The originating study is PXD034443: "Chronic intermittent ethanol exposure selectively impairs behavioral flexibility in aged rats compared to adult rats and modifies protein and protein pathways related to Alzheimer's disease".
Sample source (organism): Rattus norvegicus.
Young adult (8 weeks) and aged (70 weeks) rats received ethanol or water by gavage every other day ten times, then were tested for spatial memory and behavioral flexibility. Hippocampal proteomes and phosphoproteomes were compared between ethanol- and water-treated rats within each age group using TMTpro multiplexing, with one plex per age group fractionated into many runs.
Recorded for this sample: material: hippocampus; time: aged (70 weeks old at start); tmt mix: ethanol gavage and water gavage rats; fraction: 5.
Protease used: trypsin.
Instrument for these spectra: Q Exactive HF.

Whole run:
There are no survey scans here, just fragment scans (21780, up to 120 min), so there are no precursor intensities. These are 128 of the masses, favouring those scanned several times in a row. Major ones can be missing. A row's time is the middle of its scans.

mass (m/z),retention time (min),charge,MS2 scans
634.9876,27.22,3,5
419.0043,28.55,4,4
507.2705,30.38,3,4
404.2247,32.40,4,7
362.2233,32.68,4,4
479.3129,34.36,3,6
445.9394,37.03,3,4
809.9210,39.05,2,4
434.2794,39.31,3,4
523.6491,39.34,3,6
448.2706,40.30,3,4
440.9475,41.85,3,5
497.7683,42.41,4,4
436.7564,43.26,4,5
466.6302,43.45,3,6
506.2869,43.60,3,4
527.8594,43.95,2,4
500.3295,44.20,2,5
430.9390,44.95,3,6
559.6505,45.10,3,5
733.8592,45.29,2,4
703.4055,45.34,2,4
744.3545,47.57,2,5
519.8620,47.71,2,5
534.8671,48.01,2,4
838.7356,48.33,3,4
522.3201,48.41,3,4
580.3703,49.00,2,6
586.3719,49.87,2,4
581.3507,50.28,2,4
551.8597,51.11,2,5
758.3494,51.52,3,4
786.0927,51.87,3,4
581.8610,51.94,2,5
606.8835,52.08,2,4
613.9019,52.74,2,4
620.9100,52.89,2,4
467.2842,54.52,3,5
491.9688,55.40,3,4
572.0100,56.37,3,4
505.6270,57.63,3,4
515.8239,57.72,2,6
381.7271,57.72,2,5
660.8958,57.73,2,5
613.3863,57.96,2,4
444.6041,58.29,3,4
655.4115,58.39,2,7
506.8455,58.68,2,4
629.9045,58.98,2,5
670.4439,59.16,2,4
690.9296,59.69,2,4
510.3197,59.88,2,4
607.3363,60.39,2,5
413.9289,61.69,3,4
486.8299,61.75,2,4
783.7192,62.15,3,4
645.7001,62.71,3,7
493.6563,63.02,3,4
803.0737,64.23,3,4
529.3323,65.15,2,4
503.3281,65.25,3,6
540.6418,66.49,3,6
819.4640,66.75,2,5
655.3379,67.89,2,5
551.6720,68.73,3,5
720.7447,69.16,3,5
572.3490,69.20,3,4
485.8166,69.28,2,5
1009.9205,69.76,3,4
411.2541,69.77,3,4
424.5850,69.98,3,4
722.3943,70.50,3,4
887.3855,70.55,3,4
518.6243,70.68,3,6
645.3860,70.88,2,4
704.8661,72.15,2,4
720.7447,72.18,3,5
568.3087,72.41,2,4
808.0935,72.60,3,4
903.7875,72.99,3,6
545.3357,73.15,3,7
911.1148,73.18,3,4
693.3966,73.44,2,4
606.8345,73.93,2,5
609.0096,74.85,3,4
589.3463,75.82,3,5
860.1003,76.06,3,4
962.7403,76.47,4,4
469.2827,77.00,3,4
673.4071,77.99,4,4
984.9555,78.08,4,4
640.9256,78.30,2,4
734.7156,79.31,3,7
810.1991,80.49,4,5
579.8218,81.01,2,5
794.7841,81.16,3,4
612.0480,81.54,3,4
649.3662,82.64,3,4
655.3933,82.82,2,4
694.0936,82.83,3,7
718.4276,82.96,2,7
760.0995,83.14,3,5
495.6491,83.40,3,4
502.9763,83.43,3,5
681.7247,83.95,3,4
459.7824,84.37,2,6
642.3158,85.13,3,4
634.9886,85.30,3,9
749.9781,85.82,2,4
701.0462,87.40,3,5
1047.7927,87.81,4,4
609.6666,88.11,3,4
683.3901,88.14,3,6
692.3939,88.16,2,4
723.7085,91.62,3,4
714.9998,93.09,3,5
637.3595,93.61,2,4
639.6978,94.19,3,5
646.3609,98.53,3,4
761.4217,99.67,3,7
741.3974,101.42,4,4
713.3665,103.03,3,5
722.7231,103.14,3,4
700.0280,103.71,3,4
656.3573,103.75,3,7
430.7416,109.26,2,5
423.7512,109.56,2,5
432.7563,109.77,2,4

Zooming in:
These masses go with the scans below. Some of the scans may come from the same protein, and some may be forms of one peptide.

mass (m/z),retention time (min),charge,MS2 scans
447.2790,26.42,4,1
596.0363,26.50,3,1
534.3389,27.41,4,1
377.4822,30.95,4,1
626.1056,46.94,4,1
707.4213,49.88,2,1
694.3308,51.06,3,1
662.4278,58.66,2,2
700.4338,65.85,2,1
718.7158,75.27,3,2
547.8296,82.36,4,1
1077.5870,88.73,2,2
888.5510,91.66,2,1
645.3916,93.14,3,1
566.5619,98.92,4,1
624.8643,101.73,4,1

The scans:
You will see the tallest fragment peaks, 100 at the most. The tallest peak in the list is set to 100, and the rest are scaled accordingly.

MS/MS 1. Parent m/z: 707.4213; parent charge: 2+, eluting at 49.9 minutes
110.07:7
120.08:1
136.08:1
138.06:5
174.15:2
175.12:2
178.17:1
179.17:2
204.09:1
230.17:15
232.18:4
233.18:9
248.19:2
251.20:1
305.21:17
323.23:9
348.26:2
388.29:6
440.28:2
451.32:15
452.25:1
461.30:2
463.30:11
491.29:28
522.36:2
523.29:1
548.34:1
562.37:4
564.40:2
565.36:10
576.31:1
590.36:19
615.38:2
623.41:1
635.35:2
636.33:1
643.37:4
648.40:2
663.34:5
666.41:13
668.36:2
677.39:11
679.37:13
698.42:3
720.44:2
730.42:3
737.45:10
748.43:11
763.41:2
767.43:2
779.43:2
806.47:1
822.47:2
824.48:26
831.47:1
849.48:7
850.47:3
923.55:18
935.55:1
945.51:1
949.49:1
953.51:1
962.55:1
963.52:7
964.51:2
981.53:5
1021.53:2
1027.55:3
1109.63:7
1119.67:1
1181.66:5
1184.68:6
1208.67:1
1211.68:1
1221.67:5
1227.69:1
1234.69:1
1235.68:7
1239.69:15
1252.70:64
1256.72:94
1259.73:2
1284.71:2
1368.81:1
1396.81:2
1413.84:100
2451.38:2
Match: [TMTpro]-WVSATNK[TMTpro]
Assignment confidence: 99%
Other candidates: none
Source protein: Alpha-catulin (Ctnnal1, D4A739)
Annotation:
m/z 305.21: intact tag
m/z 451.32: y1
m/z 463.30: a1
m/z 491.29: b1
m/z 548.34: y2-NH3
m/z 562.37: a2
m/z 565.36: y2
m/z 590.36: b2
m/z 648.40: y3-H2O
m/z 666.41: y3
m/z 677.39: b3
m/z 698.42: parent-H2O^2
m/z 720.44: a4
m/z 730.42: b4-H2O
m/z 737.45: y4
m/z 748.43: b4
m/z 806.47: y5-H2O
m/z 824.48: y5
m/z 831.47: b5-H2O
m/z 849.48: b5
m/z 923.55: y6
m/z 945.51: b6-H2O
m/z 963.52: b6
m/z 1413.84: parent

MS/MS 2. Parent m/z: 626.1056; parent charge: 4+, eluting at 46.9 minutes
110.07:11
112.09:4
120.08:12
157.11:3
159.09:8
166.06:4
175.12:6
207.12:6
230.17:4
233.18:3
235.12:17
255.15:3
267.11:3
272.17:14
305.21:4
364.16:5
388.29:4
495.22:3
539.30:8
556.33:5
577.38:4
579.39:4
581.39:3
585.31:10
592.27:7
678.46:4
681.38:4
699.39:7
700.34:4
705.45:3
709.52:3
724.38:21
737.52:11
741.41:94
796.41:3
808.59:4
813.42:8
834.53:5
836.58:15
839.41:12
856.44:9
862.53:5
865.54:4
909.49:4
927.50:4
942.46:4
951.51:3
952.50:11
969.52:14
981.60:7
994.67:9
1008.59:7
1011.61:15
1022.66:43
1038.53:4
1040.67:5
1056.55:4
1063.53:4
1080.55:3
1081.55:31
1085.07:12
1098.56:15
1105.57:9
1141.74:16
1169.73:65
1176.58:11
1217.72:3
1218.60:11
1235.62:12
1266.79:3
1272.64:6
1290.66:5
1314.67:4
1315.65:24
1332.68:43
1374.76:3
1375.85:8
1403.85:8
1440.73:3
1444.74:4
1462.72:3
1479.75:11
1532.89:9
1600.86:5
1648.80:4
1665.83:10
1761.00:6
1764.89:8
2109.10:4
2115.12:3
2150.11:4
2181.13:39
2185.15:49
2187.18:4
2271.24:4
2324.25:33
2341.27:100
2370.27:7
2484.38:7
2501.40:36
Match: [TMTpro]-K[TMTpro]VWFPHELDGQGARPR
Assignment confidence: 99%
Other candidates: none
Source protein: Microtubule-associated protein 1A (Map1a, P34926)
Annotation:
m/z 110.07: imm(H)
m/z 112.09: imm(R-NH3)
m/z 120.08: imm(F)
m/z 157.11: y1-H2O
m/z 159.09: imm(W)
m/z 175.12: y1
m/z 207.12: internal PH-CO
m/z 235.12: internal PH
m/z 255.15: y2-NH3
m/z 267.11: internal HE
m/z 272.17: y2
m/z 305.21: intact tag
m/z 364.16: internal PHE
m/z 495.22: internal HELD
m/z 539.30: y5-NH3
m/z 556.33: y5
m/z 592.27: internal PHELD
m/z 709.52: a1
m/z 724.38: y7-NH3
m/z 737.52: b1
m/z 741.41: y7
m/z 808.59: a2
m/z 836.58: b2
m/z 839.41: y8-NH3
m/z 856.44: y8
m/z 951.51: y9-H2O
m/z 952.50: y9-NH3
m/z 969.52: y9
m/z 994.67: a3
m/z 1022.66: b3
m/z 1080.55: y10-H2O
m/z 1098.56: y10
m/z 1141.74: a4
m/z 1169.73: b4
m/z 1218.60: y11-NH3
m/z 1235.62: y11
m/z 1266.79: b5
m/z 1314.67: y12-H2O
m/z 1315.65: y12-NH3
m/z 1332.68: y12
m/z 1375.85: a6
m/z 1403.85: b6
m/z 1462.72: y13-NH3
m/z 1479.75: y13
m/z 1532.89: b7
m/z 1648.80: y14-NH3
m/z 1665.83: y14
m/z 1761.00: b9
m/z 1764.89: y15
m/z 2501.40: parent

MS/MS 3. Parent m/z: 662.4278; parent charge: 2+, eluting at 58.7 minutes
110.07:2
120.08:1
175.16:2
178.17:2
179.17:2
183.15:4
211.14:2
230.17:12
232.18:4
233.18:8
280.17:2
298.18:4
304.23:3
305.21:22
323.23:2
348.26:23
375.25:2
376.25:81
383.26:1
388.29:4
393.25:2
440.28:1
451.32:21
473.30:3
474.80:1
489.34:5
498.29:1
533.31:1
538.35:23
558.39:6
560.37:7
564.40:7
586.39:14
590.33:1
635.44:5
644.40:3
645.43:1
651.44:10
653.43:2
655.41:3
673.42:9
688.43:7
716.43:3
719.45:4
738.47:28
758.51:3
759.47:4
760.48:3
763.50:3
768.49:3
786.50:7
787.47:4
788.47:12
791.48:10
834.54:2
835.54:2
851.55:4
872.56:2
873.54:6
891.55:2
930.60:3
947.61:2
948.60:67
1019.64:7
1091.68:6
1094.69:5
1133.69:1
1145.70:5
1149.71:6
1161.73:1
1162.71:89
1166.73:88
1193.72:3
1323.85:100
Match: [TMTpro]-APISLSK[TMTpro]
Assignment confidence: 75%
Other candidates: [TMTpro]-APLSISK[TMTpro] [20%]
Source protein: Microtubule-associated protein 1A (Map1a, P34926) (or a close relative)
Annotation for the first candidate:
m/z 280.17: internal PIS-H2O
m/z 298.18: internal PIS
m/z 305.21: intact tag
m/z 348.26: a1
m/z 376.25: b1
m/z 451.32: y1
m/z 473.30: b2
m/z 474.80: y6^2
m/z 498.29: internal PISLS
m/z 538.35: y2
m/z 558.39: a3
m/z 586.39: b3
m/z 645.43: a4
m/z 651.44: y3
m/z 653.43: parent-H2O^2
m/z 655.41: b4-H2O
m/z 673.42: b4
m/z 738.47: y4
m/z 758.51: a5
m/z 768.49: b5-H2O
m/z 786.50: b5
m/z 851.55: y5
m/z 873.54: b6
m/z 930.60: y6-H2O
m/z 948.60: y6
m/z 1323.85: parent
Another precursor seems to contribute: [TMTpro]-ALAQALK[TMTpro] (2+, m/z 661.94): b2 489.34, b3 560.37, y2 564.40, y3 635.44, b4 688.43, b5 759.47, y4 763.50, y5 834.54, b6 872.56, y6 947.61

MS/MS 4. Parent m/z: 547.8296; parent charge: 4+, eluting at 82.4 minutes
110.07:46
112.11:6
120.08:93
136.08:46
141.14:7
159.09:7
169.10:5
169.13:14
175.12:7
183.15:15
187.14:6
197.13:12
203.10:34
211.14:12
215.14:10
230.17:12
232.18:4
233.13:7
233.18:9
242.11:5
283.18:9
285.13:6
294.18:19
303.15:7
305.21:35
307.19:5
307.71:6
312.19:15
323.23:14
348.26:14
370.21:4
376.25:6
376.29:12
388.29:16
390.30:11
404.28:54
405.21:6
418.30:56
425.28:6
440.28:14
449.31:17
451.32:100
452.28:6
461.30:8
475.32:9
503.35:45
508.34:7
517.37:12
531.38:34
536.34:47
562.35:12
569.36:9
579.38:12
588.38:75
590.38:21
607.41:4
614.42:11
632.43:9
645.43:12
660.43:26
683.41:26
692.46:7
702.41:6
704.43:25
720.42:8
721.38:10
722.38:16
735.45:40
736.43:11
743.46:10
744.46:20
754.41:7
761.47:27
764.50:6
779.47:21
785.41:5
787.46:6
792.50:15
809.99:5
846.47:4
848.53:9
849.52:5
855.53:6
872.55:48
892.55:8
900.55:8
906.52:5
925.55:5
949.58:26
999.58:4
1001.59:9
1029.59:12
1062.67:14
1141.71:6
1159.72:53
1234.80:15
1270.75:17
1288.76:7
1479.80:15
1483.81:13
Match: [TMTpro]-VVSNT[Dehydrated]IEPLTLFHK[TMTpro]
Assignment confidence: 80%
Other candidates: [TMTpro]-VVSNTIE[Dehydrated]PLTLFHK[TMTpro] [5%]
Source protein: Microtubule-associated protein 1A (Map1a, P34926)
Annotation for the first candidate:
m/z 110.07: imm(H)
m/z 120.08: imm(F)
m/z 294.18: internal PLT-H2O
m/z 305.21: intact tag
m/z 312.19: internal PLT
m/z 376.29: a1
m/z 404.28: b1
m/z 425.28: internal PLTL
m/z 451.32: y1
m/z 503.35: b2
m/z 588.38: y2
m/z 590.38: b3
m/z 704.43: b4
m/z 735.45: y3
m/z 787.46: b5
m/z 848.53: y4
m/z 872.55: a6
m/z 900.55: b6
m/z 949.58: y5
m/z 1029.59: b7
m/z 1062.67: y6
m/z 1141.71: y7-H2O
m/z 1159.72: y7
m/z 1270.75: y8-H2O
m/z 1288.76: y8

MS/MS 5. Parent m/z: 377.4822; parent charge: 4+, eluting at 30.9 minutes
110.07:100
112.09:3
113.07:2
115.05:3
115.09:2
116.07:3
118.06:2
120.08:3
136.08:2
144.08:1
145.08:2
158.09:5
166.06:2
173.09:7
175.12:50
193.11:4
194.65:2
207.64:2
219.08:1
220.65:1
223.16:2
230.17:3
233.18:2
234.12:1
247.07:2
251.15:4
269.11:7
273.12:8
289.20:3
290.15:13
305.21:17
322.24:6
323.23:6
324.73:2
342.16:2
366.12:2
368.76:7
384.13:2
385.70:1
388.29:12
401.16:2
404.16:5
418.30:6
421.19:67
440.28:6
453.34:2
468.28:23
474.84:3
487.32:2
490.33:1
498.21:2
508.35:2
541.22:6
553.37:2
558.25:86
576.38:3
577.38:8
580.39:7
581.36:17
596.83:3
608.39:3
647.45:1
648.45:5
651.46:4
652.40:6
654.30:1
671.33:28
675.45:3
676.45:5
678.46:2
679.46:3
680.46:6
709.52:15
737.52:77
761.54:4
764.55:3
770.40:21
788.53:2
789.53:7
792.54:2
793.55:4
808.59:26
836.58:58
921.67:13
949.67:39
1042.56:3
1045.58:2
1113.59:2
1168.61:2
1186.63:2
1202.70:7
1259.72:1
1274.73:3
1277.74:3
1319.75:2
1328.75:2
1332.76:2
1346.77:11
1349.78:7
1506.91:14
Match: [TMTpro]-K[TMTpro]VLHMDR
Assignment confidence: 99%
Other candidates: none
Source protein: Rab GDP dissociation inhibitor alpha (Gdi1, P50398)
Annotation:
m/z 110.07: imm(H)
m/z 112.09: imm(R-NH3)
m/z 158.09: y1-NH3
m/z 175.12: y1
m/z 219.08: internal MD-CO
m/z 223.16: internal LH-CO
m/z 247.07: internal MD
m/z 251.15: internal LH
m/z 269.11: internal HM
m/z 273.12: y2-NH3
m/z 290.15: y2
m/z 305.21: intact tag
m/z 384.13: internal HMD
m/z 385.70: y6^2
m/z 404.16: y3-NH3
m/z 421.19: y3
m/z 541.22: y4-NH3
m/z 558.25: y4
m/z 654.30: y5-NH3
m/z 671.33: y5
m/z 709.52: a1
m/z 737.52: b1
m/z 770.40: y6
m/z 808.59: a2
m/z 836.58: b2
m/z 921.67: a3
m/z 949.67: b3
m/z 1506.91: parent

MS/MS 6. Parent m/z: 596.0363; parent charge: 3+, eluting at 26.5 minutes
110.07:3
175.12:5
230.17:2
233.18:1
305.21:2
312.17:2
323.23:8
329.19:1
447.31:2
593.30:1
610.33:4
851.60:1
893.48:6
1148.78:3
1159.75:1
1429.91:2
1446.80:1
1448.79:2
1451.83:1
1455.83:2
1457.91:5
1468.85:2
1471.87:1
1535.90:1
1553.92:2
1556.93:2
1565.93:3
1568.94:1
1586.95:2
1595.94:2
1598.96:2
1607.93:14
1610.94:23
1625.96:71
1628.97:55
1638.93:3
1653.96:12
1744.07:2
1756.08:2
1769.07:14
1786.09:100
Match: [TMTpro]-K[TMTpro]RPSVPPSPGR
Assignment confidence: 90%
Other candidates: none
Source protein: 1-phosphatidylinositol 3-phosphate 5-kinase (Pikfyve, A0A8I5YBG1)
Annotation:
m/z 175.12: y1
m/z 305.21: intact tag
m/z 312.17: y3-NH3
m/z 329.19: y3
m/z 447.31: b2^2
m/z 593.30: y6-NH3
m/z 610.33: y6
m/z 893.48: y9
m/z 1159.75: b5-NH3
m/z 1429.91: a8
m/z 1457.91: b8
m/z 1786.09: parent

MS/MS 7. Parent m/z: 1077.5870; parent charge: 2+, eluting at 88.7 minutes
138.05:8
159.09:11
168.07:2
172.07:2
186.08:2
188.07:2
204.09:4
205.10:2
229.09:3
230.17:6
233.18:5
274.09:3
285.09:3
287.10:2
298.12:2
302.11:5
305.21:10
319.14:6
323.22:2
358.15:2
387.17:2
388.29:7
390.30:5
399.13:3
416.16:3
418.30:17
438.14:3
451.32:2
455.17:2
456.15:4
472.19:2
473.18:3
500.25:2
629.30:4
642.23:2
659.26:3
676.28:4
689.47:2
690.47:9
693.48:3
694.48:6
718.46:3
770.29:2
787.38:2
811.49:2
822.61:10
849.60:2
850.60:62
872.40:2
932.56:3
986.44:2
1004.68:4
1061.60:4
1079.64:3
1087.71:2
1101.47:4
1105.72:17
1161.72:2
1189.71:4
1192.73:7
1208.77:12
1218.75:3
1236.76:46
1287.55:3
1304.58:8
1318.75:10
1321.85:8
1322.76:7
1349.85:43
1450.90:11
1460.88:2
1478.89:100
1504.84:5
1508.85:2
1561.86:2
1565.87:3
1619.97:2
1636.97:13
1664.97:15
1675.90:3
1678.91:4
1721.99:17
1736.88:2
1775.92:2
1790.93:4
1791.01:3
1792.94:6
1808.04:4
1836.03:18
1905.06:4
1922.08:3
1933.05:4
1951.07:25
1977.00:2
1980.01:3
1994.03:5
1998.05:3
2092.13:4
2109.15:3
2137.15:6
Match: [TMTpro]-LK[TMTpro]PGTMIEWGNNW
Assignment confidence: 99%
Other candidates: none
Source protein: Nipsnap homolog 1 (Nipsnap1, A0A8I6ALY8)
Annotation:
m/z 159.09: imm(W)
m/z 172.07: internal GN
m/z 205.10: y1
m/z 229.09: internal NN
m/z 302.11: y2-NH3
m/z 305.21: intact tag
m/z 319.14: y2
m/z 358.15: internal WGN
m/z 387.17: internal PGTM
m/z 390.30: a1
m/z 416.16: y3-NH3
m/z 418.30: b1
m/z 472.19: y4-H2O
m/z 473.18: y4-NH3
m/z 500.25: internal PGTMI
m/z 629.30: internal PGTMIE
m/z 659.26: y5-NH3
m/z 676.28: y5
m/z 822.61: a2
m/z 850.60: b2
m/z 1004.68: b4
m/z 1087.71: b5-H2O
m/z 1105.72: b5
m/z 1208.77: a6
m/z 1218.75: b6-H2O
m/z 1236.76: b6
m/z 1287.55: y11-NH3
m/z 1304.58: y11
m/z 1321.85: a7
m/z 1349.85: b7
m/z 1450.90: a8
m/z 1460.88: b8-H2O
m/z 1478.89: b8
m/z 1636.97: a9
m/z 1664.97: b9
m/z 1721.99: b10
m/z 1736.88: y12
m/z 1808.04: a11
m/z 1836.03: b11
m/z 1933.05: b12-NH3

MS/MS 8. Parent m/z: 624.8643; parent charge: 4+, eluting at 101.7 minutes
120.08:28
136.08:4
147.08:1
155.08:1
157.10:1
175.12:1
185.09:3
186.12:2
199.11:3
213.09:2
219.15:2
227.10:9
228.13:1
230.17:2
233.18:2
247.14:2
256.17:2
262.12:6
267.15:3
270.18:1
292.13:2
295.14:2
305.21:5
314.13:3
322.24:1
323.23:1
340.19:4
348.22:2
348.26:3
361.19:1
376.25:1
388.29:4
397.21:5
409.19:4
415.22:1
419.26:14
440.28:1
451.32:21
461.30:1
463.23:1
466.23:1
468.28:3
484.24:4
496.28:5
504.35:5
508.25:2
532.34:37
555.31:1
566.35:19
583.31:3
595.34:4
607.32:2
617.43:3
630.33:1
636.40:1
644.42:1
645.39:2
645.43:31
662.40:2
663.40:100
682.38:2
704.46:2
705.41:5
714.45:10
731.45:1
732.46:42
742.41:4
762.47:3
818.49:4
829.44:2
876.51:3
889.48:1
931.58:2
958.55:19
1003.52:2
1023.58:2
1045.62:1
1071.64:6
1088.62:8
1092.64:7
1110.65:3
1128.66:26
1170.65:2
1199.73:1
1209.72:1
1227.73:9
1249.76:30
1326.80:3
Match: [TMTpro]-NLISPELGVVFFNVPDK[TMTpro]
Assignment confidence: 99%
Other candidates: none
Source protein: Microtubule-associated protein 1A (Map1a, P34926)
Annotation:
m/z 120.08: imm(F)
m/z 157.10: internal GV
m/z 185.09: internal SP
m/z 199.11: internal PE-CO
m/z 213.09: internal PD
m/z 219.15: internal VF-CO
m/z 227.10: internal PE
m/z 247.14: internal VF
m/z 256.17: internal GVV
m/z 262.12: internal FN
m/z 267.15: internal FF-CO
m/z 270.18: internal LGV
m/z 295.14: internal FF
m/z 305.21: intact tag
m/z 314.13: internal SPE
m/z 340.19: internal PEL
m/z 361.19: internal FNV
m/z 397.21: internal PELG
m/z 409.19: internal FFN
m/z 419.26: b1
m/z 451.32: y1
m/z 496.28: internal PELGV
m/z 504.35: a2
m/z 508.25: internal VFFN
m/z 532.34: b2
m/z 566.35: y2
m/z 595.34: internal PELGVV
m/z 617.43: a3
m/z 645.39: y3-H2O
m/z 645.43: b3
m/z 663.40: y3
m/z 704.46: a4
m/z 714.45: b4-H2O
m/z 732.46: b4
m/z 762.47: y4
m/z 876.51: y5
m/z 958.55: b6
m/z 1023.58: y6
m/z 1071.64: b7
m/z 1110.65: b8-H2O
m/z 1128.66: b8
m/z 1170.65: y7
m/z 1199.73: a9
m/z 1209.72: b9-H2O
m/z 1227.73: b9
m/z 1326.80: b10

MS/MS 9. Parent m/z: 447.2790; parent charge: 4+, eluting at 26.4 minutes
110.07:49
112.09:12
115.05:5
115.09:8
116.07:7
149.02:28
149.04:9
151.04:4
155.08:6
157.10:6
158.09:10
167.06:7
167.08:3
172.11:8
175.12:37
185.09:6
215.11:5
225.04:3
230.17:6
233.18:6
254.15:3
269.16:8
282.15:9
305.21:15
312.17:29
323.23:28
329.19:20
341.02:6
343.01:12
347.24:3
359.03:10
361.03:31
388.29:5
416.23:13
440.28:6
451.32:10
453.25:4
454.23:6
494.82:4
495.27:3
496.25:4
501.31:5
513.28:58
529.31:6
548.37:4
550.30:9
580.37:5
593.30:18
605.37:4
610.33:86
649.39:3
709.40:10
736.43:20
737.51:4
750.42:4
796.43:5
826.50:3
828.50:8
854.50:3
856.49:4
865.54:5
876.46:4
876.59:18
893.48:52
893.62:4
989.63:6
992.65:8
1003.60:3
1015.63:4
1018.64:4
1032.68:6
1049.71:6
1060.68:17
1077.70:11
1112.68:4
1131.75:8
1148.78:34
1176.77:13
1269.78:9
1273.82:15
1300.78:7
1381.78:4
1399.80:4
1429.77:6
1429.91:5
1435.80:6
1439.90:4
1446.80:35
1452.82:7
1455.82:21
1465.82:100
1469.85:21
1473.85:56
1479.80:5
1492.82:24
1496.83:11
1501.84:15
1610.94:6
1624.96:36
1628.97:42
The same neutral mass as scan 6, in a different charge state and at about the same time. The peaks in common include that scan's y1, y3, y6 and y9.
Match: [TMTpro]-K[TMTpro]RPSVPPSPGR
Assignment confidence: 99%
Other candidates: none
Source protein: 1-phosphatidylinositol 3-phosphate 5-kinase (Pikfyve, A0A8I5YBG1)
Annotation:
m/z 112.09: imm(R-NH3)
m/z 158.09: y1-NH3
m/z 175.12: y1
m/z 215.11: y2-NH3
m/z 282.15: internal PPS
m/z 305.21: intact tag
m/z 312.17: y3-NH3
m/z 329.19: y3
m/z 416.23: y4
m/z 495.27: y5-H2O
m/z 496.25: y5-NH3
m/z 513.28: y5
m/z 580.37: b5-NH3^2
m/z 593.30: y6-NH3
m/z 610.33: y6
m/z 709.40: y7
m/z 737.51: b1
m/z 796.43: y8
m/z 876.46: y9-NH3
m/z 876.59: b2-NH3
m/z 893.48: y9
m/z 893.62: b2
m/z 1049.71: a4
m/z 1060.68: b4-NH3
m/z 1077.70: b4
m/z 1148.78: a5
m/z 1176.77: b5
m/z 1273.82: b6
m/z 1439.90: b8-H2O

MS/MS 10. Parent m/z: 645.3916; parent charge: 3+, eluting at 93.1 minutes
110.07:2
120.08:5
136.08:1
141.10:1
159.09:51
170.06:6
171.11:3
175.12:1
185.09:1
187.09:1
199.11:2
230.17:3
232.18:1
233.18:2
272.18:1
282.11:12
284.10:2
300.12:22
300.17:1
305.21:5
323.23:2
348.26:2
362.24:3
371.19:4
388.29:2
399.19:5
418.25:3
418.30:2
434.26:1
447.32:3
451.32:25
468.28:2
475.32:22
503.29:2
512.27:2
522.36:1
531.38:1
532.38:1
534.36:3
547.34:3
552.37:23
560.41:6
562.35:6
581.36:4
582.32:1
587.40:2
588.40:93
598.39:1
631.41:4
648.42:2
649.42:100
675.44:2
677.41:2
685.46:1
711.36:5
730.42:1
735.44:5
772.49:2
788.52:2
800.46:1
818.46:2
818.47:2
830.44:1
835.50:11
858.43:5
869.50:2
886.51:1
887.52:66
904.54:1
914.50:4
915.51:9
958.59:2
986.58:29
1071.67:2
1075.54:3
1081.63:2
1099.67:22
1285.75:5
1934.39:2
Match: [TMTpro]-GLIPSDVLWPTK[TMTpro]
Assignment confidence: 99%
Other candidates: none
Source protein: 1-phosphatidylinositol 3-phosphate 5-kinase (Pikfyve, A0A8I5YBG1)
Annotation:
m/z 159.09: imm(W)
m/z 171.11: internal PT-CO
m/z 185.09: internal PS
m/z 199.11: internal PT
m/z 272.18: internal LW-CO
m/z 282.11: internal PSD-H2O
m/z 300.12: internal PSD
m/z 300.17: internal LW
m/z 305.21: intact tag
m/z 362.24: b1
m/z 399.19: internal PSDV
m/z 418.25: y4^2
m/z 447.32: a2
m/z 451.32: y1
m/z 475.32: b2
m/z 512.27: internal PSDVL
m/z 534.36: y2-H2O
m/z 552.37: y2
m/z 560.41: a3
m/z 588.40: b3
m/z 631.41: y3-H2O
m/z 649.42: y3
m/z 685.46: b4
m/z 772.49: b5
m/z 818.47: y4-NH3
m/z 835.50: y4
m/z 869.50: b6-H2O
m/z 887.52: b6
m/z 958.59: a7
m/z 986.58: b7
m/z 1071.67: a8
m/z 1099.67: b8
m/z 1285.75: b9

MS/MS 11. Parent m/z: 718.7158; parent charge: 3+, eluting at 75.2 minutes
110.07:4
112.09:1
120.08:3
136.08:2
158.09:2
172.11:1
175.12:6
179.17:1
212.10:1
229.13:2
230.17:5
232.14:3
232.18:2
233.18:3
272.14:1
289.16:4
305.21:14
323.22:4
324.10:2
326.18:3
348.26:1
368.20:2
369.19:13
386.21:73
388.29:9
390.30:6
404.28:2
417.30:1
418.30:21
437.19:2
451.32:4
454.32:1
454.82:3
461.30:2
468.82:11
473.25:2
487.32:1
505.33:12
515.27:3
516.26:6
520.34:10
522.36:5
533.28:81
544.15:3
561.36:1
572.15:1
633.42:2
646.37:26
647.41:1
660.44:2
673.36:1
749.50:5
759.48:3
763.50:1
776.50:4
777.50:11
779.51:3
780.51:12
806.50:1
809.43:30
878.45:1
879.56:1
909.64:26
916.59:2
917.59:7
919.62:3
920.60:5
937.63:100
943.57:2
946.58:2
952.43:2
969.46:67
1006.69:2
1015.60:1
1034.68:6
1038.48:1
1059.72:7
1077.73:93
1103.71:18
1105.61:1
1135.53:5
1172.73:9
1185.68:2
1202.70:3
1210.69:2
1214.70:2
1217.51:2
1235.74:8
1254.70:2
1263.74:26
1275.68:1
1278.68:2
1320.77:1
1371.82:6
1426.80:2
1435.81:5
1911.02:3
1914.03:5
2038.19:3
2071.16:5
Match: [TMTpro]-LSK[TMTpro]PC[Trioxidation]C[Carbamidomethyl]YIFPGGR
Assignment confidence: 90%
Other candidates: none
Source protein: Microtubule-associated protein 1A (Map1a, P34926) (or a close relative)
Annotation:
m/z 112.09: imm(R-NH3)
m/z 120.08: imm(F)
m/z 136.08: imm(Y)
m/z 158.09: y1-NH3
m/z 175.12: y1
m/z 212.10: internal PGG
m/z 232.14: y2
m/z 272.14: y3-NH3
m/z 289.16: y3
m/z 305.21: intact tag
m/z 324.10: internal C[Carbamidomethyl]Y
m/z 368.20: y4-H2O
m/z 369.19: y4-NH3
m/z 386.21: y4
m/z 390.30: a1
m/z 418.30: b1
m/z 437.19: internal C[Carbamidomethyl]YI
m/z 487.32: b2-H2O
m/z 505.33: b2
m/z 516.26: y5-NH3
m/z 520.34: internal SK[TMTpro]
m/z 533.28: y5
m/z 572.15: internal PC[Trioxidation]C[Carbamidomethyl]Y
m/z 646.37: y6
m/z 673.36: b6^2
m/z 809.43: y7
m/z 909.64: a3
m/z 919.62: b3-H2O
m/z 920.60: b3-NH3
m/z 937.63: b3
m/z 952.43: y8-NH3
m/z 969.46: y8
m/z 1006.69: a4
m/z 1034.68: b4
m/z 1185.68: b5
m/z 1217.51: y10

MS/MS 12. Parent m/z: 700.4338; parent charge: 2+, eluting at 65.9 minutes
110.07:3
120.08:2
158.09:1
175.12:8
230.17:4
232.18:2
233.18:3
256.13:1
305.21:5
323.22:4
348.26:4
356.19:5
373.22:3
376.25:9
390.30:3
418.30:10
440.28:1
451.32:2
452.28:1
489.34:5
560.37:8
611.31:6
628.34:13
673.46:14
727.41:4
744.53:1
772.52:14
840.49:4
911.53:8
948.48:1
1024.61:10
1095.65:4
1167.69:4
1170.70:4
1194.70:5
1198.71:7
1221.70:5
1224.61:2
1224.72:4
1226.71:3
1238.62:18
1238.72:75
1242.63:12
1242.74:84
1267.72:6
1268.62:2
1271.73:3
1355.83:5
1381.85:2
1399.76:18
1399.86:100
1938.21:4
Match: [TMTpro]-ALALVPGTPTR
Assignment confidence: 99%
Other candidates: none
Source protein: Microtubule-associated protein 1A (Map1a, P34926)
Annotation:
m/z 158.09: y1-NH3
m/z 175.12: y1
m/z 256.13: internal PGT
m/z 305.21: intact tag
m/z 348.26: a1
m/z 356.19: y3-NH3
m/z 373.22: y3
m/z 376.25: b1
m/z 489.34: b2
m/z 560.37: b3
m/z 611.31: y6-NH3
m/z 628.34: y6
m/z 673.46: b4
m/z 727.41: y7
m/z 744.53: a5
m/z 772.52: b5
m/z 840.49: y8
m/z 911.53: y9
m/z 1024.61: y10
m/z 1399.86: parent

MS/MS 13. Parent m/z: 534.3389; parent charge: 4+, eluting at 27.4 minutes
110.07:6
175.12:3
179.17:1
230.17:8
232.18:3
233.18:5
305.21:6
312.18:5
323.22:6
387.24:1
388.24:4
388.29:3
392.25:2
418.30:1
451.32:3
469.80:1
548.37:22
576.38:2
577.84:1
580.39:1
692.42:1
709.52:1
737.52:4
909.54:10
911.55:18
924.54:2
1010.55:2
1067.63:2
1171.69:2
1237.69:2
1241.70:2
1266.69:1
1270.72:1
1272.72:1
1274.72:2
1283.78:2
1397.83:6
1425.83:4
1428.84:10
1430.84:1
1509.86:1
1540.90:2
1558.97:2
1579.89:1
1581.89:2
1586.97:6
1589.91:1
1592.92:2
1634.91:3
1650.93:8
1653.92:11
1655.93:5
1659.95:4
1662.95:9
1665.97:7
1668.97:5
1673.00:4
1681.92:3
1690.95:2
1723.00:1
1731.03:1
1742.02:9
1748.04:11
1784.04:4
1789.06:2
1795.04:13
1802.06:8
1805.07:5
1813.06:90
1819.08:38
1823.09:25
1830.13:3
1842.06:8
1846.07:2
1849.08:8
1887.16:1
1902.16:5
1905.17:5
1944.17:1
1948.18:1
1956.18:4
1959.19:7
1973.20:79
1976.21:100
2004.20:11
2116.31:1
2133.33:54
Match: [TMTpro]-K[TMTpro]NSESK[TMTpro]PK[TMTpro]
Assignment confidence: 90%
Other candidates: none
Source protein: Echinoderm microtubule-associated protein-like 1 (Eml1, Q4V8C3)
Annotation:
m/z 305.21: intact tag
m/z 451.32: y1
m/z 469.80: b3^2
m/z 548.37: y2
m/z 577.84: b5^2
m/z 709.52: a1
m/z 737.52: b1
m/z 1067.63: b4
m/z 1283.78: y6
m/z 1397.83: y7
m/z 1558.97: a6
m/z 1586.97: b6

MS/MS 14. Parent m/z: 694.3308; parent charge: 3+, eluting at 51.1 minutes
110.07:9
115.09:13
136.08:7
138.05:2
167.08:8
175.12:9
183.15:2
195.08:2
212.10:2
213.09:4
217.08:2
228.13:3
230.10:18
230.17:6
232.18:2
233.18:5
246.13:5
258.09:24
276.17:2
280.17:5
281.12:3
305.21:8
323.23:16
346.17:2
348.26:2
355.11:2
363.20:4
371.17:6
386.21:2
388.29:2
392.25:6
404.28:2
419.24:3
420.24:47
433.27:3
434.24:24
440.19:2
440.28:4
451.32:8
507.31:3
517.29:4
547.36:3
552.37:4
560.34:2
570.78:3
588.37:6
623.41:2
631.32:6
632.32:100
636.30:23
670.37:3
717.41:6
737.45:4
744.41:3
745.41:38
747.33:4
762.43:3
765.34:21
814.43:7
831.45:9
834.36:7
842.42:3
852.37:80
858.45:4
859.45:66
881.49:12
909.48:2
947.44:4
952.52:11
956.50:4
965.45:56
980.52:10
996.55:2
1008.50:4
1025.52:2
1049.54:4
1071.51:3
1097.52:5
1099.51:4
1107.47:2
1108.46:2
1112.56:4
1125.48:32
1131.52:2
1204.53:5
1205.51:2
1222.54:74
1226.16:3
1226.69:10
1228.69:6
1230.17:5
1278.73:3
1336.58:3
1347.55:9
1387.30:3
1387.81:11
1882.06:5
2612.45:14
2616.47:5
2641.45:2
Match: [TMTpro]-DPDINPC[Carbamidomethyl]LSESDASTR
Assignment confidence: 99%
Other candidates: none
Source protein: Coiled-coil-helix-coiled-coil-helix domain-containing protein 7 (Chchd7, A6JFM2)
Annotation:
m/z 175.12: y1
m/z 212.10: internal NP
m/z 213.09: internal PD
m/z 217.08: internal SE
m/z 228.13: internal IN
m/z 230.10: internal PC[Carbamidomethyl]-CO
m/z 258.09: internal PC[Carbamidomethyl]
m/z 276.17: y2
m/z 305.21: intact tag
m/z 346.17: y3-NH3
m/z 363.20: y3
m/z 371.17: internal PC[Carbamidomethyl]L
m/z 392.25: a1
m/z 420.24: b1
m/z 434.24: y4
m/z 517.29: b2
m/z 632.32: b3
m/z 636.30: y6
m/z 717.41: a4
m/z 745.41: b4
m/z 747.33: y7-H2O
m/z 765.34: y7
m/z 831.45: a5
m/z 834.36: y8-H2O
m/z 842.42: b5-NH3
m/z 852.37: y8
m/z 859.45: b5
m/z 947.44: y9-H2O
m/z 956.50: b6
m/z 965.45: y9
m/z 1099.51: b7-NH3
m/z 1107.47: y10-H2O
m/z 1108.46: y10-NH3
m/z 1125.48: y10
m/z 1204.53: y11-H2O
m/z 1205.51: y11-NH3
m/z 1222.54: y11
m/z 1336.58: y12

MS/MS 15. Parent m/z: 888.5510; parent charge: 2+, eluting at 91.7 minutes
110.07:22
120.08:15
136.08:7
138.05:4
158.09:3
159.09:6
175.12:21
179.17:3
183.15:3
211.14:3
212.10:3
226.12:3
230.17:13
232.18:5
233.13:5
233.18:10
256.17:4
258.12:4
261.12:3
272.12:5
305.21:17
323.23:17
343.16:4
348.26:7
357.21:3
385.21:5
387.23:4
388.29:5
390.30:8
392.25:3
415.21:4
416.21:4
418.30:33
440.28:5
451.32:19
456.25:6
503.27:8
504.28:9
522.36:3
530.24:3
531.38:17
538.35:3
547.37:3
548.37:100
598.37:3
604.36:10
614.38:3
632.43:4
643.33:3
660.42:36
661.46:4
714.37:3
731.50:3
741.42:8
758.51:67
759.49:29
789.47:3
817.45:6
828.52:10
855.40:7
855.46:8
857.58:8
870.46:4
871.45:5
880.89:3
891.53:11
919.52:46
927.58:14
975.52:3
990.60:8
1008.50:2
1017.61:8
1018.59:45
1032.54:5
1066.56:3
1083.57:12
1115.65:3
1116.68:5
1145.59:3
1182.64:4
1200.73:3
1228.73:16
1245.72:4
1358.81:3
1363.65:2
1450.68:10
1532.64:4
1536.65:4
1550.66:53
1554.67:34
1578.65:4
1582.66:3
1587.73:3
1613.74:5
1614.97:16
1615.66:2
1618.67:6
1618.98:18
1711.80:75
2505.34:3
Match: [TMTpro]-LLEVC[Carbamidomethyl]VPLPK[TMTpro]
Assignment confidence: 99%
Other candidates: none
Source protein: 1-phosphatidylinositol 3-phosphate 5-kinase (Pikfyve, A0A8I5YBG1)
Annotation:
m/z 183.15: internal PL-CO
m/z 211.14: internal PL
m/z 305.21: intact tag
m/z 390.30: a1
m/z 418.30: b1
m/z 451.32: y1
m/z 531.38: b2
m/z 548.37: y2
m/z 632.43: a3
m/z 660.42: b3
m/z 731.50: a4
m/z 758.51: y4
m/z 759.49: b4
m/z 857.58: y5
m/z 891.53: a5
m/z 919.52: b5
m/z 990.60: a6
m/z 1017.61: y6
m/z 1018.59: b6
m/z 1115.65: b7
m/z 1116.68: y7
m/z 1200.73: a8
m/z 1228.73: b8
m/z 1245.72: y8
m/z 1358.81: y9

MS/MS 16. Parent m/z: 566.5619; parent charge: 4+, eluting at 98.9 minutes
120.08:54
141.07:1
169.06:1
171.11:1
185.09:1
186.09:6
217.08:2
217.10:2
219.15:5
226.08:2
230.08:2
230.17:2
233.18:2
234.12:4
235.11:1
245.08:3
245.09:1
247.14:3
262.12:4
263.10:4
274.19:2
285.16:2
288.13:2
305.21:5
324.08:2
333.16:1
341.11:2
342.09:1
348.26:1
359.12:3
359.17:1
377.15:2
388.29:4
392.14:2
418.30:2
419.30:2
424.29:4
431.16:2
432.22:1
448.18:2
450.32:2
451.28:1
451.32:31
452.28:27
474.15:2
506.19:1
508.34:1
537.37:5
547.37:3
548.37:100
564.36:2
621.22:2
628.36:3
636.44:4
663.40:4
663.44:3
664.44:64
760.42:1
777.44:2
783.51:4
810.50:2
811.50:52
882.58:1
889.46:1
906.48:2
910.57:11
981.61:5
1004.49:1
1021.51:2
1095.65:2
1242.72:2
Match: [TMTpro]-FLVFVANFDENDPK[TMTpro]
Assignment confidence: 99%
Other candidates: none
Source protein: Rab GDP dissociation inhibitor alpha (Gdi1, P50398)
Annotation:
m/z 120.08: imm(F)
m/z 171.11: internal VA
m/z 186.09: internal AN
m/z 217.08: internal DE-CO
m/z 219.15: internal VF-CO
m/z 230.08: internal ND
m/z 234.12: internal NF-CO
m/z 235.11: internal FD-CO
m/z 245.08: internal DE
m/z 247.14: internal VF
m/z 262.12: internal NF
m/z 263.10: internal FD
m/z 285.16: internal VAN
m/z 305.21: intact tag
m/z 333.16: internal ANF
m/z 341.11: internal DEN-H2O
m/z 359.12: internal DEN
m/z 377.15: internal NFD
m/z 392.14: internal FDE
m/z 424.29: a1
m/z 432.22: internal FVAN
m/z 448.18: internal ANFD
m/z 451.32: y1
m/z 452.28: b1
m/z 474.15: internal DEND
m/z 506.19: internal NFDE
m/z 537.37: a2
m/z 548.37: y2
m/z 636.44: a3
m/z 663.40: y3
m/z 664.44: b3
m/z 760.42: y4-NH3
m/z 777.44: y4
m/z 783.51: a4
m/z 811.50: b4
m/z 882.58: a5
m/z 889.46: y5-NH3
m/z 906.48: y5
m/z 910.57: b5
m/z 981.61: b6
m/z 1004.49: y6-NH3
m/z 1021.51: y6
m/z 1095.65: b7
m/z 1242.72: b8

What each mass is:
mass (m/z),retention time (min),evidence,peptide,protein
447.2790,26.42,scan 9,[TMTpro]-K[TMTpro]RPSVPPSPGR,Pikfyve
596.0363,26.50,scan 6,[TMTpro]-K[TMTpro]RPSVPPSPGR,Pikfyve
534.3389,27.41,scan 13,[TMTpro]-K[TMTpro]NSESK[TMTpro]PK[TMTpro],Eml1
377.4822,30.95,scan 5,[TMTpro]-K[TMTpro]VLHMDR,Gdi1
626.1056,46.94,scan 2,[TMTpro]-K[TMTpro]VWFPHELDGQGARPR,Map1a
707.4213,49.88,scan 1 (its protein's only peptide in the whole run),[TMTpro]-WVSATNK[TMTpro],Ctnnal1 (rests on one peptide)
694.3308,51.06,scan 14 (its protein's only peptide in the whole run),[TMTpro]-DPDINPC[Carbamidomethyl]LSESDASTR,Chchd7 (rests on one peptide)
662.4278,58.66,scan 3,[TMTpro]-APISLSK[TMTpro] (I or L uncertain),Map1a (or a close relative)
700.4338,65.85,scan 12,[TMTpro]-ALALVPGTPTR,Map1a
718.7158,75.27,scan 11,[TMTpro]-LSK[TMTpro]PC[Trioxidation]C[Carbamidomethyl]YIFPGGR,Map1a (or a close relative)
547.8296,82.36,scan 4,[TMTpro]-VVSNT[Dehydrated]IEPLTLFHK[TMTpro] (site uncertain),Map1a
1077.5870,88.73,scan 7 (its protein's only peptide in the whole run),[TMTpro]-LK[TMTpro]PGTMIEWGNNW,Nipsnap1 (rests on one peptide)
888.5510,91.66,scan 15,[TMTpro]-LLEVC[Carbamidomethyl]VPLPK[TMTpro],Pikfyve
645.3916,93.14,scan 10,[TMTpro]-GLIPSDVLWPTK[TMTpro],Pikfyve
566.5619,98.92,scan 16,[TMTpro]-FLVFVANFDENDPK[TMTpro],Gdi1
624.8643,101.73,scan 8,[TMTpro]-NLISPELGVVFFNVPDK[TMTpro],Map1a

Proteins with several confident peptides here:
- Scans 2, 3, 4, 8, 11 and 12: 6 peptides of Microtubule-associated protein 1A (Map1a, P34926). These scans cover residues 35-47, 126-142, 179-192, 1672-1687, 2034-2040 and 2170-2180 of its 2774 residues. 2 of the peptides could also come from a close relative.
- Scans 5 and 16: 2 peptides of Rab GDP dissociation inhibitor alpha (Gdi1, P50398). These scans cover residues 29-35 and 143-156 of its 447 residues.
- Scans 6, 9, 10 and 15: 3 peptides of 1-phosphatidylinositol 3-phosphate 5-kinase (Pikfyve, A0A8I5YBG1). These scans cover residues 1226-1237, 1418-1427 and 1550-1560 of its 2129 residues.